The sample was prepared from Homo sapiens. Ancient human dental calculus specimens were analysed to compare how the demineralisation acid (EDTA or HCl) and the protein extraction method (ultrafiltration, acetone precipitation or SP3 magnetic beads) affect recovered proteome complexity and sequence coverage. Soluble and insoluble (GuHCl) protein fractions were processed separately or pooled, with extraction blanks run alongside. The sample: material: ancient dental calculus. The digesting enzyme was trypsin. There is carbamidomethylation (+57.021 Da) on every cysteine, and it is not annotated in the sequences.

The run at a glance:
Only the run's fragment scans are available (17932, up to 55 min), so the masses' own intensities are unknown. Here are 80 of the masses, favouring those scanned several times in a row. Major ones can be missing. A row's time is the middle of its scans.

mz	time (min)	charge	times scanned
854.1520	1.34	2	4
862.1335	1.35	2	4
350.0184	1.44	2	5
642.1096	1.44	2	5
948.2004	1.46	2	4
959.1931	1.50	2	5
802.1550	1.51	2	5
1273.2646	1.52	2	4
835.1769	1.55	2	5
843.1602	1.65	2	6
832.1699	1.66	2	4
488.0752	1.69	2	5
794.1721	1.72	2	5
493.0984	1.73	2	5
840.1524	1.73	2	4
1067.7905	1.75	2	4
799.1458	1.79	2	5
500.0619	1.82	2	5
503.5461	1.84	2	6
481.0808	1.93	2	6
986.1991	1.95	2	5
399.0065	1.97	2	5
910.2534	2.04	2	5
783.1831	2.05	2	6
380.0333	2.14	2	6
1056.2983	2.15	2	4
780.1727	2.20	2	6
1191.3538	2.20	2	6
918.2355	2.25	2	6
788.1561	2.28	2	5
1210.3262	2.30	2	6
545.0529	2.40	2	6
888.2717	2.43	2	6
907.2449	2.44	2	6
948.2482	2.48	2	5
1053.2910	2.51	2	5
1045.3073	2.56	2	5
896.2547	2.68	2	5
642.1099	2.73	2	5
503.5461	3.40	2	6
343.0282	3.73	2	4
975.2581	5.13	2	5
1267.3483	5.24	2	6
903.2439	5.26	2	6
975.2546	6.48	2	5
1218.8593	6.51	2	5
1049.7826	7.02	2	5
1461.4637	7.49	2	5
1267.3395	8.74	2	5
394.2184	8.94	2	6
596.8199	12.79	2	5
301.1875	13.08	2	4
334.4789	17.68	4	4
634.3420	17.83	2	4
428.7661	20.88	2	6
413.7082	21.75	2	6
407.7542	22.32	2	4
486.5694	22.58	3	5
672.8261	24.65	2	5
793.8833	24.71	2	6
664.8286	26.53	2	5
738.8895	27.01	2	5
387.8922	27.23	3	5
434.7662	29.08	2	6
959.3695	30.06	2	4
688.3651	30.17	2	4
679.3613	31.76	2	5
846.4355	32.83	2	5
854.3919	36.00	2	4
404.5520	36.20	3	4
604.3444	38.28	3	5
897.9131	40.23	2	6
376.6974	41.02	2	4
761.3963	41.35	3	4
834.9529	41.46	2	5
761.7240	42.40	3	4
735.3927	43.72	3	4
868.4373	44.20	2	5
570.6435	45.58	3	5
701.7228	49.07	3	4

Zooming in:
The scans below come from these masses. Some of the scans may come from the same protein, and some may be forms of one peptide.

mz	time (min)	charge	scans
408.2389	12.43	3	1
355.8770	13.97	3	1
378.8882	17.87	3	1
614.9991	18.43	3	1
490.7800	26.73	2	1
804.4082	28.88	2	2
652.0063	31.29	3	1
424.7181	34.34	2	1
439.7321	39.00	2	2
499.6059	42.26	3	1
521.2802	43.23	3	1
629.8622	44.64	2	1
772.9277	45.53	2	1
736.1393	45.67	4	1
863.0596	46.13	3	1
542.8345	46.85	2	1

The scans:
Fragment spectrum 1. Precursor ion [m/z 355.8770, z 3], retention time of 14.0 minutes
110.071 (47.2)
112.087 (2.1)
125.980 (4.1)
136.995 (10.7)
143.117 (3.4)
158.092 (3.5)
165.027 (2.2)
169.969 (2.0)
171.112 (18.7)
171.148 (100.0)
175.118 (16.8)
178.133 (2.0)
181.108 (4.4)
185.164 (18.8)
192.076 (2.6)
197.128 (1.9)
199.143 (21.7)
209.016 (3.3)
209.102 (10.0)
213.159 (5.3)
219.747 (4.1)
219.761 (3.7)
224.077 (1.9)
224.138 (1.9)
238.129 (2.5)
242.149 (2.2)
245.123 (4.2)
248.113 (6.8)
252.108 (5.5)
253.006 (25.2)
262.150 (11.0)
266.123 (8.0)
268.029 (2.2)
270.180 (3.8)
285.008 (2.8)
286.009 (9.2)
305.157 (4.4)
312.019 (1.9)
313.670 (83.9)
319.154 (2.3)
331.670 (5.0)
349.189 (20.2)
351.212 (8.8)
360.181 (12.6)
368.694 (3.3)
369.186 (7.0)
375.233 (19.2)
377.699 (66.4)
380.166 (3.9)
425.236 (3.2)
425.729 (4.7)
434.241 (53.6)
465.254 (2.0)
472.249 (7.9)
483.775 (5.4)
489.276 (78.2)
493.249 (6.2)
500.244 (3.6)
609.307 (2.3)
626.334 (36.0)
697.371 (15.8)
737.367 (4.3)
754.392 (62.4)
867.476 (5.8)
What it could be:
#1 VVLGAHNLSR | firm
Source protein: Neutrophil elastase (ELANE, P08246)
Peaks accounted for: 110.071 imm. H | 112.087 imm. R-NH3 | 143.117 int. LG-CO | 158.092 y1-NH3 | 171.112 int. LG | 171.148 a2 | 175.118 y1 | 181.108 int. AH-CO | 185.164 int. VL-CO | 199.143 b2 | 209.102 int. AH | 213.159 int. VL | 242.149 int. LGA | 245.123 y2-NH3 | 252.108 int. HN | 262.150 y2 | 266.123 int. GAH | 270.180 int. VLG | 305.157 y5-NH3 2+ | 313.670 y5 2+ | 349.189 y6 2+ | 368.694 y7-H2O 2+ | 369.186 y7-NH3 2+ | 375.233 y3 | 377.699 y7 2+ | 380.166 int. GAHN | 425.236 y8-H2O 2+ | 425.729 y8-NH3 2+ | 434.241 y8 2+ | 472.249 y4-NH3 | 483.775 y9 2+ | 489.276 y4 | 609.307 y5-NH3 | 626.334 y5 | 697.371 y6 | 737.367 y7-NH3 | 754.392 y7 | 867.476 y8

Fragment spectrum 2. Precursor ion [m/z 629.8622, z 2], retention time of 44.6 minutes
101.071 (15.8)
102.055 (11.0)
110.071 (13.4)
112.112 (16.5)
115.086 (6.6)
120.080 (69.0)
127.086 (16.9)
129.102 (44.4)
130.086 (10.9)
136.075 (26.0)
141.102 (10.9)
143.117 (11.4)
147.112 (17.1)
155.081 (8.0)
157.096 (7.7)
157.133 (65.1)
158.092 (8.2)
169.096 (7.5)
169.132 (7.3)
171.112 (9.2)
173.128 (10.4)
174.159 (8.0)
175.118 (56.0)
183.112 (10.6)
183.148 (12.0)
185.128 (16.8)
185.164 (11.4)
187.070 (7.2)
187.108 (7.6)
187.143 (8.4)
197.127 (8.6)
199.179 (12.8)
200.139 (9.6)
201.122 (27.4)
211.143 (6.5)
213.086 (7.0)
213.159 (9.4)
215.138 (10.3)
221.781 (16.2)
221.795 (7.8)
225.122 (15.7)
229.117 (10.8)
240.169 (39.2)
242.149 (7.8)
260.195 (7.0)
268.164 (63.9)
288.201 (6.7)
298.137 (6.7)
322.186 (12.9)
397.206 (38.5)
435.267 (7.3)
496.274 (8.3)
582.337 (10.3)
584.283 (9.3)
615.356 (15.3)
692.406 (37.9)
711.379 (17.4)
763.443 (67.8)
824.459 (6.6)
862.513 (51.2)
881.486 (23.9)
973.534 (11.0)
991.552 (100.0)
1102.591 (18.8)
What it could be:
#1 [+26.0157]-IQEVAGSLIFR | good
Source protein: Resistin (RETN, Q9HD89)
Peaks accounted for: 101.071 imm. Q | 102.055 imm. E | 112.112 a1 | 120.080 imm. F | 143.117 int. VA-CO | 158.092 y1-NH3 | 171.112 int. VA | 173.128 int. SL-CO | 175.118 y1 | 183.112 int. SL-H2O | 201.122 int. SL | 229.117 int. EV | 240.169 a2 | 268.164 b2 | 322.186 y2 | 397.206 b3 | 435.267 y3 | 496.274 b4 | 692.406 y6 | 763.443 y7 | 862.513 y8 | 973.534 y9-H2O | 991.552 y9 | 1102.591 y10-NH3

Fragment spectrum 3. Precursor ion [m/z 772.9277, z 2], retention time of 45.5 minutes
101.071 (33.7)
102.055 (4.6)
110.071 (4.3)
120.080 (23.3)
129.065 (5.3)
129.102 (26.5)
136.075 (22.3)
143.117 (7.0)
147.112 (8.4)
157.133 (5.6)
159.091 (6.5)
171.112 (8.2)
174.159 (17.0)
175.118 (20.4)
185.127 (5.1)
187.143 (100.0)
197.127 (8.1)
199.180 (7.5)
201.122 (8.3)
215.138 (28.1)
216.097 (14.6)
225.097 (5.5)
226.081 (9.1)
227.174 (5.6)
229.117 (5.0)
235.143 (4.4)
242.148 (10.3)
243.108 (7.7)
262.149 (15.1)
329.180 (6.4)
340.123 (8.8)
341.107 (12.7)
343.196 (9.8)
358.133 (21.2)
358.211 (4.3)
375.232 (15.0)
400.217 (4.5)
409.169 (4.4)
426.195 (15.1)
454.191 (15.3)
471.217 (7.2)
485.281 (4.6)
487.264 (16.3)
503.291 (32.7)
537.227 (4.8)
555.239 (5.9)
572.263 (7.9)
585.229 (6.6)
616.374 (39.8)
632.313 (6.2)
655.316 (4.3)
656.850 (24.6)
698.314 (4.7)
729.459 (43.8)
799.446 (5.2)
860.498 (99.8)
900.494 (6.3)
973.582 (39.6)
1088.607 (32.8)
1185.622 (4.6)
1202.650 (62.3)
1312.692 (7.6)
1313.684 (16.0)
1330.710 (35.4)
What it could be:
#1 TIQNDIMLLQLSR | firm
Source protein: Cathepsin G (CTSG, P08311)
Peaks accounted for: 101.071 imm. Q | 175.118 y1 | 187.143 a2 | 197.127 b2-H2O | 199.180 int. LL-CO | 201.122 int. LS | 215.138 b2 | 227.174 int. LL | 229.117 int. DI | 242.148 int. IQ | 243.108 int. QN | 262.149 y2 | 329.180 int. QLS | 343.196 b3 | 358.133 int. QND | 358.211 y3-NH3 | 375.232 y3 | 471.217 int. IQND | 485.281 y4-H2O | 503.291 y4 | 555.239 b5-NH3 | 572.263 b5 | 616.374 y5 | 656.850 y11-H2O 2+ | 729.459 y6 | 860.498 y7 | 973.582 y8 | 1088.607 y9 | 1185.622 y10-NH3 | 1202.650 y10 | 1312.692 y11-H2O | 1313.684 y11-NH3 | 1330.710 y11

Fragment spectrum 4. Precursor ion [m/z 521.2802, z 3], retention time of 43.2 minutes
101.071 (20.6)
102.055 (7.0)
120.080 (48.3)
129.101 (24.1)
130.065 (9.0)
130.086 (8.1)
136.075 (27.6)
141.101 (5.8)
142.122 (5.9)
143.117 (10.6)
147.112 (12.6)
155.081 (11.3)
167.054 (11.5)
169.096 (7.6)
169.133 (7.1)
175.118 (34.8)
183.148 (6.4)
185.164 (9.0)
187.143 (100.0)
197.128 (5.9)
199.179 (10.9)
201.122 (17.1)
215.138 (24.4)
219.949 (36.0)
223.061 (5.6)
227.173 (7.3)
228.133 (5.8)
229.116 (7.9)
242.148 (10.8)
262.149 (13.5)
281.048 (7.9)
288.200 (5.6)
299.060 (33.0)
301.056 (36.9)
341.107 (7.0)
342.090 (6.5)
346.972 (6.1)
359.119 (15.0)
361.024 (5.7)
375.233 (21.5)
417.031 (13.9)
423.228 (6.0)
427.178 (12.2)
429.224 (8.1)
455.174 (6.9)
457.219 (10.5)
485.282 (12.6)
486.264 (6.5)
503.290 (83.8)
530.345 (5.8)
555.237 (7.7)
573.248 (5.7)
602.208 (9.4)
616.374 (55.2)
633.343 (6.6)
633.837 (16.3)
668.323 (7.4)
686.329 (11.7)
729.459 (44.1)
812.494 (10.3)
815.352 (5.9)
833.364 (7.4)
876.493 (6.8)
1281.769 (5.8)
Relative to scan 3, the neutral mass is about 16.98 Da heavier. The peaks in common include scan 3's b2, y1, y2, y3, y4, y5 and y6.
What it could be:
#1 TIQN[+0.9840]DIM[+15.9949]LLQLSR | tentative
#2 TIQ[+0.9840]NDIM[+15.9949]LLQLSR | tentative
Localization is not certain.
Source protein: Cathepsin G (CTSG, P08311)
Peaks accounted for (top candidate): 101.071 imm. Q | 175.118 y1 | 187.143 a2 | 197.128 b2-H2O | 199.179 int. LL-CO | 201.122 int. LS | 215.138 b2 | 227.173 int. LL | 229.116 int. DI | 242.148 int. IQ | 262.149 y2 | 359.119 int. QN[+0.9840]D | 375.233 y3 | 485.282 y4-H2O | 486.264 y4-NH3 | 503.290 y4 | 555.237 b5-H2O | 573.248 b5 | 616.374 y5 | 668.323 b6-H2O | 686.329 b6 | 729.459 y6 | 812.494 y7-CH4SO | 815.352 b7-H2O | 833.364 b7 | 876.493 y7

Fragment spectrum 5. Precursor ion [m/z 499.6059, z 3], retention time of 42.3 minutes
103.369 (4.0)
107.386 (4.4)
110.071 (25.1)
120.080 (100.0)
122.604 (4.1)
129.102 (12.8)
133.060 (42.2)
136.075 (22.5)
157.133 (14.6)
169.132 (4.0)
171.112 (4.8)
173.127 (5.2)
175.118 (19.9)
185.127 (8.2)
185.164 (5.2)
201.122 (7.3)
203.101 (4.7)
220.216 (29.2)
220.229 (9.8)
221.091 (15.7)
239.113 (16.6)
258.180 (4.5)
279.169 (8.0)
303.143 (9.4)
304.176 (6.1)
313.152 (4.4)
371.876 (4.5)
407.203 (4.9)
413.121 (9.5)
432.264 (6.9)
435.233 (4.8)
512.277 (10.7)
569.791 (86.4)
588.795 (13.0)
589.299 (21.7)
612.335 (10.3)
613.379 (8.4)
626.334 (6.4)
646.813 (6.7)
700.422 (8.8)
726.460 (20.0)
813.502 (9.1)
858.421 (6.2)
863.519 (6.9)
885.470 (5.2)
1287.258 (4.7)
What it could be:
#1 FRVPLLHCDLIN | firm
Source protein: Eosinophil cationic protein (RNASE3, P12724)
Peaks accounted for: 110.071 imm. H | 120.080 imm. F | 133.060 y1 | 304.176 b2 | 413.121 int. HCD | 432.264 b7 2+ | 512.277 b8 2+ | 569.791 b9 2+ | 613.379 b5 | 626.334 b10 2+ | 726.460 b6 | 863.519 b7

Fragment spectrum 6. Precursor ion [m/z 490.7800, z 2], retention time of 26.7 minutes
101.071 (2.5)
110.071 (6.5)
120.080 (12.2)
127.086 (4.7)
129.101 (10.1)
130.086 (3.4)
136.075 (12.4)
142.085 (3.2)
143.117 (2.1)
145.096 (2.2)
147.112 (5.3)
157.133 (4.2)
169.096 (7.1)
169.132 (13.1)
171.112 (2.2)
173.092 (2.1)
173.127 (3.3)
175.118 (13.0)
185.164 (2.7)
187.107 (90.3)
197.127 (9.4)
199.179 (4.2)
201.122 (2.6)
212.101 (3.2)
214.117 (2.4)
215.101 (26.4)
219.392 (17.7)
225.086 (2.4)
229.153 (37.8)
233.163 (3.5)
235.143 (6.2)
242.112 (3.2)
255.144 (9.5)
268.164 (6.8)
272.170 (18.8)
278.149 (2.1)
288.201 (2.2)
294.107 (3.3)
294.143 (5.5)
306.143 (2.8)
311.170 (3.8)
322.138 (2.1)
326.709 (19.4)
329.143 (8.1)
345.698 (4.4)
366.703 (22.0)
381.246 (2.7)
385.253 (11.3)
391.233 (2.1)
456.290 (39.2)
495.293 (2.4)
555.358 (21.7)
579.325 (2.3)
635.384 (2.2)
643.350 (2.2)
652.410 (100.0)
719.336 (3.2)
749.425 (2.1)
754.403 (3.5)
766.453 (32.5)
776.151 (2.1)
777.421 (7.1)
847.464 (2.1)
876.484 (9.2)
What it could be:
#1 N[+0.9840]VNPVALPR | firm
Source protein: Cathepsin G (CTSG, P08311)
Peaks accounted for: 143.117 int. VA-CO | 169.132 int. PV-CO | 171.112 int. VA | 175.118 y1 | 187.107 a2 | 197.127 int. PV | 212.101 int. NP | 214.117 int. VN | 215.101 b2 | 255.144 y2-NH3 | 268.164 int. PVA | 272.170 y2 | 311.170 int. VNP | 326.709 y6 2+ | 329.143 b3 | 381.246 int. PVAL | 385.253 y3 | 456.290 y4 | 555.358 y5 | 635.384 y6-NH3 | 652.410 y6 | 749.425 y7-NH3 | 766.453 y7

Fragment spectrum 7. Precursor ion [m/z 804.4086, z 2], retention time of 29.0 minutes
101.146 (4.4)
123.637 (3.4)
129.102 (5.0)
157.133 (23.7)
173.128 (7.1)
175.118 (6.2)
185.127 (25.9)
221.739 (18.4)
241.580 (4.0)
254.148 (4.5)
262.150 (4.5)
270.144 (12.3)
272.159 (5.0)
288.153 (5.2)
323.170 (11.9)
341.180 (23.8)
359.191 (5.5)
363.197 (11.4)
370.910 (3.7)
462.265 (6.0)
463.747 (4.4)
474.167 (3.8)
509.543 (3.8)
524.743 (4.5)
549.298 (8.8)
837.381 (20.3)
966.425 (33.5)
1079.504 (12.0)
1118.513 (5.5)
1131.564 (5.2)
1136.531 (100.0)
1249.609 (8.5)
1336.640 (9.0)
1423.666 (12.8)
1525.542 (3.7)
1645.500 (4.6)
What it could be:
#1 AISSIGLECQSVTSR | firm
Source protein: Resistin (RETN, Q9HD89)
Peaks accounted for: 157.133 a2 | 175.118 y1 | 185.127 b2 | 254.148 b3-H2O | 262.150 y2 | 270.144 int. ISS-H2O | 272.159 b3 | 288.153 int. ISS | 341.180 b4-H2O | 359.191 b4 | 363.197 y3 | 462.265 y4 | 549.298 y5 | 837.381 y7 | 966.425 y8 | 1079.504 y9 | 1118.513 y10-H2O | 1136.531 y10 | 1249.609 y11 | 1336.640 y12 | 1423.666 y13

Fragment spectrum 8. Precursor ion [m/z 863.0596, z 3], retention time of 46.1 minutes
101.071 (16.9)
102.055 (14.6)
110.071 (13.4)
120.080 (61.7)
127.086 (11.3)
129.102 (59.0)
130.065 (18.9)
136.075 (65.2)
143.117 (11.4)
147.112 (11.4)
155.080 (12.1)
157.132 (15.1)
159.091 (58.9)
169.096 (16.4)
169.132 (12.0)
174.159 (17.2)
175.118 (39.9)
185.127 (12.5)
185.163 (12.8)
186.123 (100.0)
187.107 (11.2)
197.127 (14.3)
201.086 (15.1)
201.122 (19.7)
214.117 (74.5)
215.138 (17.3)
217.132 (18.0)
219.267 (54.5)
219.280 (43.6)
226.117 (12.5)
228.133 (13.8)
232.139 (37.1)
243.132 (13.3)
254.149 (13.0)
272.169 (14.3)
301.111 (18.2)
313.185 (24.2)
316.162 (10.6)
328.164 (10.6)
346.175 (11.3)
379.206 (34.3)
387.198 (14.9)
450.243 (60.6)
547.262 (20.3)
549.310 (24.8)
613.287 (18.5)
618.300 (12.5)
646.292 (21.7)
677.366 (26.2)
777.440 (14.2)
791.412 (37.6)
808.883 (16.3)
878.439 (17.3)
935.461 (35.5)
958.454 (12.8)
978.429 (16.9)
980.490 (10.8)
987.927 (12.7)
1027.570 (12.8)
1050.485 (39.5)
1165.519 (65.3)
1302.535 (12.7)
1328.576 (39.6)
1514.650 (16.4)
What it could be:
#1 NVVDGQPFTNWYDN[+0.9840]GSNQVAFGR picked at isotope +1 | tentative
#2 NVVDGQPFTN[+0.9840]WYDN[+0.9840]GSNQVAFGR | speculative
Deamidation and a 13C precursor both add about 1 Da.
Source protein: Alpha-amylase 1A (AMY1A, P0DUB6) (or a close relative)
Peaks accounted for (top candidate): 101.071 imm. Q | 120.080 imm. F | 136.075 imm. Y | 159.091 imm. W | 175.118 y1 | 186.123 a2 | 214.117 b2 | 226.117 int. QP | 228.133 int. QV | 232.139 y2 | 301.111 int. DGQ | 313.185 b3 | 328.164 int. PFT-H2O | 346.175 int. PFT | 379.206 y3 | 450.243 y4 | 549.310 y5 | 613.287 b6 | 646.292 int. PFTNW | 677.366 y6 | 791.412 y7 | 878.439 y8 | 935.461 y9 | 958.454 b9 | 978.429 y17-H2O 2+ | 1050.485 y10 | 1165.519 y11 | 1328.576 y12 | 1514.650 y13

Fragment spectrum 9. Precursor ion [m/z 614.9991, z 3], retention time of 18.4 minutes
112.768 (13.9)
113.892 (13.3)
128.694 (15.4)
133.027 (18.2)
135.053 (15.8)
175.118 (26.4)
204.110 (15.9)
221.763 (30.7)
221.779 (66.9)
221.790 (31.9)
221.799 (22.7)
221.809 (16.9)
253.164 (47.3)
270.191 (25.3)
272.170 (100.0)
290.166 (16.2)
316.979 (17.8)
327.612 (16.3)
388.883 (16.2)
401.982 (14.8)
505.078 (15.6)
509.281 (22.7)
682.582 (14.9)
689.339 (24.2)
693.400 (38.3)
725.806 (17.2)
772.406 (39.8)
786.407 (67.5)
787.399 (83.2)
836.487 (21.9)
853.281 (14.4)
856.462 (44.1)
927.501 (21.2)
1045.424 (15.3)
What it could be:
#1 LRPVAAEVYGTERQ[+0.9840]PR | fair
Source protein: Lactotransferrin (LTF, P02788), if the peptide is right
Peaks accounted for: 175.118 y1 | 253.164 b2-NH3 | 270.191 b2 | 272.170 y2 | 689.339 y12 2+ | 786.407 b14 2+ | 787.399 y6 | 836.487 b8

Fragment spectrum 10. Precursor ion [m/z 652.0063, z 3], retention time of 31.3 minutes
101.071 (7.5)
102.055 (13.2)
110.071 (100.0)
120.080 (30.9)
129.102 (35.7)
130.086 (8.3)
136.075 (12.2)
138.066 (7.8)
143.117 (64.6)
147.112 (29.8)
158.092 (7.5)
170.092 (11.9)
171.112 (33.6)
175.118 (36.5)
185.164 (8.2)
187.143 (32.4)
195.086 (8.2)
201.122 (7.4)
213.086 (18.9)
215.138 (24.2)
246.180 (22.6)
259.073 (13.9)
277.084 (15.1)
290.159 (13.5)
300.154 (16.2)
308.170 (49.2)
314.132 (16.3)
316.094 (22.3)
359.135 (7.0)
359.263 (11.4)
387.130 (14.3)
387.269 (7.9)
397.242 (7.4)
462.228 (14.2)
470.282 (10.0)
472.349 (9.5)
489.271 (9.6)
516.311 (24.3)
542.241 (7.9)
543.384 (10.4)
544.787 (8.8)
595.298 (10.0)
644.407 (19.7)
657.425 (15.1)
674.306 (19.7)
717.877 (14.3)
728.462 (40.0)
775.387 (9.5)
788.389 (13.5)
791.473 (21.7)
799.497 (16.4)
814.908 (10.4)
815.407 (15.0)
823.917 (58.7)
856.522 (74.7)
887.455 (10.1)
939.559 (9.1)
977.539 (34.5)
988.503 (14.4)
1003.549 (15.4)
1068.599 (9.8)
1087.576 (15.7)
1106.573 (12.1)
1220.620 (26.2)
What it could be:
#1 LGHPDTLNQ[+0.9840]GEFKELVR | good
#2 LGHPDTLN[+0.9840]QGEFKELVR | speculative
Localization is not certain.
Source protein: Protein S100-A9 (S100A9, P06702)
Peaks accounted for (top candidate): 102.055 imm. E | 110.071 imm. H | 120.080 imm. F | 143.117 a2 | 158.092 y1-NH3 | 171.112 b2 | 175.118 y1 | 187.143 int. TL-CO | 195.086 int. GH | 213.086 int. PD | 215.138 int. TL | 290.159 b3-H2O | 308.170 b3 | 314.132 int. PDT | 387.269 y3 | 462.228 int. GEFK | 489.271 y8 2+ | 516.311 y4 | 544.787 y9-H2O 2+ | 595.298 y15 3+ | 644.407 y5 | 717.877 y12 2+ | 775.387 y13 2+ | 791.473 y6 | 814.908 y14-H2O 2+ | 815.407 y14-NH3 2+ | 823.917 y14 2+ | 977.539 y8 | 1106.573 y9 | 1220.620 y10

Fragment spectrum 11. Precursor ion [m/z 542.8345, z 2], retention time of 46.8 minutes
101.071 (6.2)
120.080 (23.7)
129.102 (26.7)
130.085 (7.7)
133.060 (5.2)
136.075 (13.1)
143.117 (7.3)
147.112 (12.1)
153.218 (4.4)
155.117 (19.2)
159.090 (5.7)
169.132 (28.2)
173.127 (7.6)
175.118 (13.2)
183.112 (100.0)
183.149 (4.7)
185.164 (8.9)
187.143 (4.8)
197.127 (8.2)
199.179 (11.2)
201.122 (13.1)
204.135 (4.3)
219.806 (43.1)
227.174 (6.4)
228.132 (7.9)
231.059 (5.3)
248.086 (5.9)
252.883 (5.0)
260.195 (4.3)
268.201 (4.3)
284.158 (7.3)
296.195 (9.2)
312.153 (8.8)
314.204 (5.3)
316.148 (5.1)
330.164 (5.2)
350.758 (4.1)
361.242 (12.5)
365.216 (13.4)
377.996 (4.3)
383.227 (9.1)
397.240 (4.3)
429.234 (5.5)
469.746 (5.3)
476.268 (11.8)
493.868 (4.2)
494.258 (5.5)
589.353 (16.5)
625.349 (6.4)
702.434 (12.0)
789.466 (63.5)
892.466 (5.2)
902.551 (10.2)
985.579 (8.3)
What it could be:
#1 [+26.0157]-GVLSLIDTLK | good
Source protein: Amyloid beta precursor protein binding family B member 2 (APBB2, Q92870)
Peaks accounted for: 129.102 y1-H2O | 130.085 y1-NH3 | 147.112 y1 | 155.117 a2 | 173.127 int. LS-CO | 183.112 b2 | 199.179 int. LI-CO | 201.122 int. LS | 227.174 int. LI | 260.195 y2 | 268.201 a3 | 296.195 b3 | 312.153 int. IDT-H2O | 314.204 int. LSL | 330.164 int. IDT | 361.242 y3 | 365.216 b4-H2O | 383.227 b4 | 429.234 int. SLID | 476.268 y4 | 589.353 y5 | 702.434 y6 | 789.466 y7 | 902.551 y8

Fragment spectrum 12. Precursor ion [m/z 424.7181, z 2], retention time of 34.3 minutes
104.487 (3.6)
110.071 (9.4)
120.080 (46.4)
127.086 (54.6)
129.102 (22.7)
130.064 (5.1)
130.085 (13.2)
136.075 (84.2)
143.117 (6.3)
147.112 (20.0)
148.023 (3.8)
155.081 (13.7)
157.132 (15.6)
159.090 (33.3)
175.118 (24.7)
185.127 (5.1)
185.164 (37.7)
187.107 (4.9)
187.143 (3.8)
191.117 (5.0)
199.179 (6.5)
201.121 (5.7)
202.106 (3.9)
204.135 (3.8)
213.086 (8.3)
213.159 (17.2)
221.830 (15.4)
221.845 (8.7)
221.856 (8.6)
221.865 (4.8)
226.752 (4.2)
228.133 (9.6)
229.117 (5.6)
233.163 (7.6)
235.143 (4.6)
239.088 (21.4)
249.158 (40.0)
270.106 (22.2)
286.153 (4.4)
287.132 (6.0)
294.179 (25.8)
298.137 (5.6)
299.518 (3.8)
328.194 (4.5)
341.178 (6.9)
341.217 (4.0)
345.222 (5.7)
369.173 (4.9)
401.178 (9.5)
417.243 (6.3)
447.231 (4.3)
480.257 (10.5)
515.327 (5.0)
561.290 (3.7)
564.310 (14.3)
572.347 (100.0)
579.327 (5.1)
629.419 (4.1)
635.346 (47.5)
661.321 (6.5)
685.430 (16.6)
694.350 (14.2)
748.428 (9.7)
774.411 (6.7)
What it could be:
#1 [+26.0157]-GADVWFK | fair
Source protein: Protein S100-A8 (S100A8, P05109), if the peptide is right
Peaks accounted for: 120.080 imm. F | 127.086 a2 | 129.102 y1-H2O | 130.085 y1-NH3 | 147.112 y1 | 155.081 b2 | 159.090 imm. W | 270.106 b3 | 294.179 y2 | 341.178 a4 | 369.173 b4 | 401.178 int. DVW | 480.257 y3 | 579.327 y4 | 694.350 y5

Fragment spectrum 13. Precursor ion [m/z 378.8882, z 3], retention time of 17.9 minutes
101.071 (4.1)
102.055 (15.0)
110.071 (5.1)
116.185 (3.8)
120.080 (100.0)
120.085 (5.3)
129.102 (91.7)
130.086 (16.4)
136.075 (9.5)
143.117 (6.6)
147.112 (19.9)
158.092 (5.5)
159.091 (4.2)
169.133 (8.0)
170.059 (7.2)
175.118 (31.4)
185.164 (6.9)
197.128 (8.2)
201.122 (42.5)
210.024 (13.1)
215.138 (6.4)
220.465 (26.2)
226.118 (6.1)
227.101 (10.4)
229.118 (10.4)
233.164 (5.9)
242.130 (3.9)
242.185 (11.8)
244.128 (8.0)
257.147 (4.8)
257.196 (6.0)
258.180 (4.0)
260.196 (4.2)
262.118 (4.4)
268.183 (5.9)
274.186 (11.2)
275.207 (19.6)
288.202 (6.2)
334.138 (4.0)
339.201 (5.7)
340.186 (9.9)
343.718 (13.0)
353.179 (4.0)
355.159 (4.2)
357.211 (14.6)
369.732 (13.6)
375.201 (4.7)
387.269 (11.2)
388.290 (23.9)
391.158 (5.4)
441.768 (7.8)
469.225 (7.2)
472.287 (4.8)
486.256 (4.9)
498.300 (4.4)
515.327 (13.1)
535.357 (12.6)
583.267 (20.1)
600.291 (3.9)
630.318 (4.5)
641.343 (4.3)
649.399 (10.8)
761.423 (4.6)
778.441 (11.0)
What it could be:
#1 KDLQ[+0.9840]NFLKK | good
Source protein: Protein S100-A9 (S100A9, P06702)
Peaks accounted for: 120.080 imm. F | 129.102 y1-H2O | 130.086 y1-NH3 | 147.112 y1 | 201.122 int. DL-CO | 226.118 b2-H2O | 227.101 b2-NH3 | 229.118 int. DL | 242.185 int. LK | 244.128 b2 | 257.196 y2-H2O | 258.180 y2-NH3 | 262.118 int. NF | 268.183 y4 2+ | 275.207 y2 | 339.201 b3-H2O | 340.186 b3-NH3 | 357.211 b3 | 375.201 int. NFL | 388.290 y3 | 391.158 int. Q[+0.9840]NF | 469.225 b4-NH3 | 486.256 b4 | 535.357 y4 | 583.267 b5-NH3 | 600.291 b5 | 649.399 y5 | 778.441 y6

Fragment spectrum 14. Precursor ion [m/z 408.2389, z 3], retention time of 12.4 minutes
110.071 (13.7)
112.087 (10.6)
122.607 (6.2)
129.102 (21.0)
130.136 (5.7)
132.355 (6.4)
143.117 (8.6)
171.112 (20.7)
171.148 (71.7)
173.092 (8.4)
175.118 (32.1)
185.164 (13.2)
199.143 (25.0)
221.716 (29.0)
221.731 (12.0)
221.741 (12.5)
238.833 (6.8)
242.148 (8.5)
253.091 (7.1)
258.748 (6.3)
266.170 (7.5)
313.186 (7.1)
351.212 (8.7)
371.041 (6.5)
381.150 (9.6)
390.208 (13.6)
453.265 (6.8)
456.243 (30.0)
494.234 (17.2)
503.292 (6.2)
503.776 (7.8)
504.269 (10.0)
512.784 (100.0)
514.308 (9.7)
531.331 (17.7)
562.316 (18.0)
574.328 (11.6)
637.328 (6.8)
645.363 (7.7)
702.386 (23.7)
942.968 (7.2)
Compared with scan 1, the neutral mass is about 157.09 Da heavier. Recurring here: scan 1's b2 and y1. Moved by the same mass, divided by the ion's charge: that scan's y7 2+ to 456.243 (y8 2+ here), y8 2+ to 512.784 (y9 2+ here), y9 2+ to 562.316 (y10 2+ here).
What it could be:
#1 VVLGAHN[+0.9840]LSRR | firm
Source protein: Neutrophil elastase (ELANE, P08246)
Peaks accounted for: 110.071 imm. H | 112.087 imm. R-NH3 | 143.117 int. LG-CO | 171.112 int. LG | 171.148 a2 | 175.118 y1 | 199.143 b2 | 242.148 int. LGA | 253.091 int. HN[+0.9840] | 266.170 y4 2+ | 381.150 int. GAHN[+0.9840] | 456.243 y8 2+ | 503.776 y9-H2O 2+ | 504.269 y9-NH3 2+ | 512.784 y9 2+ | 514.308 y4-NH3 | 531.331 y4 | 562.316 y10 2+

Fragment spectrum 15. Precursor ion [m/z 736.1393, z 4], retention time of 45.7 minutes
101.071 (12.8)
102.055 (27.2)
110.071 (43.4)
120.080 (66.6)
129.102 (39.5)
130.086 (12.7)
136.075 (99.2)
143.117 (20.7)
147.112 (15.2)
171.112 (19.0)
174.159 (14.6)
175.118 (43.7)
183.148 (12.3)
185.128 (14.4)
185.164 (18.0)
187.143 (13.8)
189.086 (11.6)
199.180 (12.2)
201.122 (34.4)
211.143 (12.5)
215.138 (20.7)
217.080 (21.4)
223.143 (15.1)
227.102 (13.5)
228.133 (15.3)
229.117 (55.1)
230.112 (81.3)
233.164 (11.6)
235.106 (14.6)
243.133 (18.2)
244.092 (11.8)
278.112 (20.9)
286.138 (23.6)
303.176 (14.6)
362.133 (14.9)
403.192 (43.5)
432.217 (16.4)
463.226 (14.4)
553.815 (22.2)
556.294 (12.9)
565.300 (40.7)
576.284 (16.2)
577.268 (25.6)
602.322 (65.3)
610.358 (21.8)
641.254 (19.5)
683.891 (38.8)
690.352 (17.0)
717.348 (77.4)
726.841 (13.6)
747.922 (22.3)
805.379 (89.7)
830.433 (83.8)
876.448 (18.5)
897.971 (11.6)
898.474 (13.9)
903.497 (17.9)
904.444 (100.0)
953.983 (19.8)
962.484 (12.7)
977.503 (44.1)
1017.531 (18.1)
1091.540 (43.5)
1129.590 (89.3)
What it could be:
#1 LGEYNIDVLEGGEQFIDASKIIRHPK | good
Source protein: Anionic trypsin (Q29463, Bos taurus), a common contaminant
Peaks accounted for: 101.071 imm. Q | 102.055 imm. E | 110.071 imm. H | 120.080 imm. F | 129.102 y1-H2O | 130.086 y1-NH3 | 136.075 imm. Y | 143.117 a2 | 147.112 y1 | 171.112 b2 | 463.226 b4 | 577.268 b5 | 690.352 b6 | 805.379 b7 | 876.448 a8 | 904.444 b8 | 1017.531 b9

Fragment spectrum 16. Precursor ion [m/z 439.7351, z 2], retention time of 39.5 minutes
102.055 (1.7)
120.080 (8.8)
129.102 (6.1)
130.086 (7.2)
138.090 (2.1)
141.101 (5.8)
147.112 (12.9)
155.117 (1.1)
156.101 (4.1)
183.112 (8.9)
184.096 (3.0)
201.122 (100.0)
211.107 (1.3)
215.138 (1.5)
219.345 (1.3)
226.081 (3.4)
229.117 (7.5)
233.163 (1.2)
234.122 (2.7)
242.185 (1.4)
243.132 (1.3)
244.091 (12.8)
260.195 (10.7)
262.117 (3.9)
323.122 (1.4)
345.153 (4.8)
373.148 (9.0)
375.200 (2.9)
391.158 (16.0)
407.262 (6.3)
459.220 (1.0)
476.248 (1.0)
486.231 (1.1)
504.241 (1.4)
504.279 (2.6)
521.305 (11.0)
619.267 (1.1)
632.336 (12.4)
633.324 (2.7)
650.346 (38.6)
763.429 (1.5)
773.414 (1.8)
What it could be:
#1 DLQ[+0.9840]NFLK | firm
Source protein: Protein S100-A9 (S100A9, P06702)
Peaks accounted for: 120.080 imm. F | 129.102 y1-H2O | 130.086 y1-NH3 | 147.112 y1 | 201.122 a2 | 211.107 b2-H2O | 215.138 int. LQ[+0.9840]-CO | 229.117 b2 | 234.122 int. NF-CO | 242.185 y2-H2O | 243.132 int. LQ[+0.9840] | 244.091 int. Q[+0.9840]N | 260.195 y2 | 262.117 int. NF | 375.200 int. NFL | 391.158 int. Q[+0.9840]NF | 407.262 y3 | 504.241 int. LQ[+0.9840]NF | 504.279 y4-NH3 | 521.305 y4 | 619.267 b5 | 633.324 y5-NH3 | 650.346 y5 | 763.429 y6

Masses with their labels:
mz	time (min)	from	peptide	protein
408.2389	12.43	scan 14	VVLGAHN[+0.9840]LSRR	ELANE
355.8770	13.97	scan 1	VVLGAHNLSR	ELANE
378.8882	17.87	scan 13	KDLQ[+0.9840]NFLKK	S100A9
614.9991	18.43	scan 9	LRPVAAEVYGTERQ[+0.9840]PR (uncertain)	LTF, if the peptide is right
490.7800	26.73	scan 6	N[+0.9840]VNPVALPR	CTSG
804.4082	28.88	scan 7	AISSIGLECQSVTSR	RETN
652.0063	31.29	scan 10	LGHPDTLNQ[+0.9840]GEFKELVR (site uncertain)	S100A9
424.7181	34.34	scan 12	[+26.0157]-GADVWFK (uncertain)	S100A8, if the peptide is right
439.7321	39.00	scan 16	DLQ[+0.9840]NFLK	S100A9
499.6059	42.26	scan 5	FRVPLLHCDLIN	RNASE3
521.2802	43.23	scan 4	TIQN[+0.9840]DIM[+15.9949]LLQLSR (site uncertain)	CTSG
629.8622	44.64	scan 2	[+26.0157]-IQEVAGSLIFR	RETN
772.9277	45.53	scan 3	TIQNDIMLLQLSR	CTSG
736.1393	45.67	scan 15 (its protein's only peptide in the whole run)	LGEYNIDVLEGGEQFIDASKIIRHPK	Anionic trypsin (Q29463) of Bos taurus, a contaminant (rests on one peptide)
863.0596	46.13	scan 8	NVVDGQPFTNWYDN[+0.9840]GSNQVAFGR picked at isotope +1 (uncertain)	AMY1A (or a close relative)
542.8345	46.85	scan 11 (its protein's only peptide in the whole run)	[+26.0157]-GVLSLIDTLK	APBB2 (rests on one peptide)

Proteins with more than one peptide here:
- Scans 1 and 14: 2 peptides of Neutrophil elastase (ELANE, P08246). These scans cover residues 82-92 of its 267 residues.
- Scans 2 and 7: 2 peptides of Resistin (RETN, Q9HD89). These scans cover residues 32-57 of its 108 residues.
- Scans 3, 4 and 6: 2 peptides of Cathepsin G (CTSG, P08311). These scans cover residues 104-116 and 123-131 of its 255 residues.
- Scans 10, 13 and 16: 3 peptides of Protein S100-A9 (S100A9, P06702). These scans cover residues 26-51 of its 114 residues.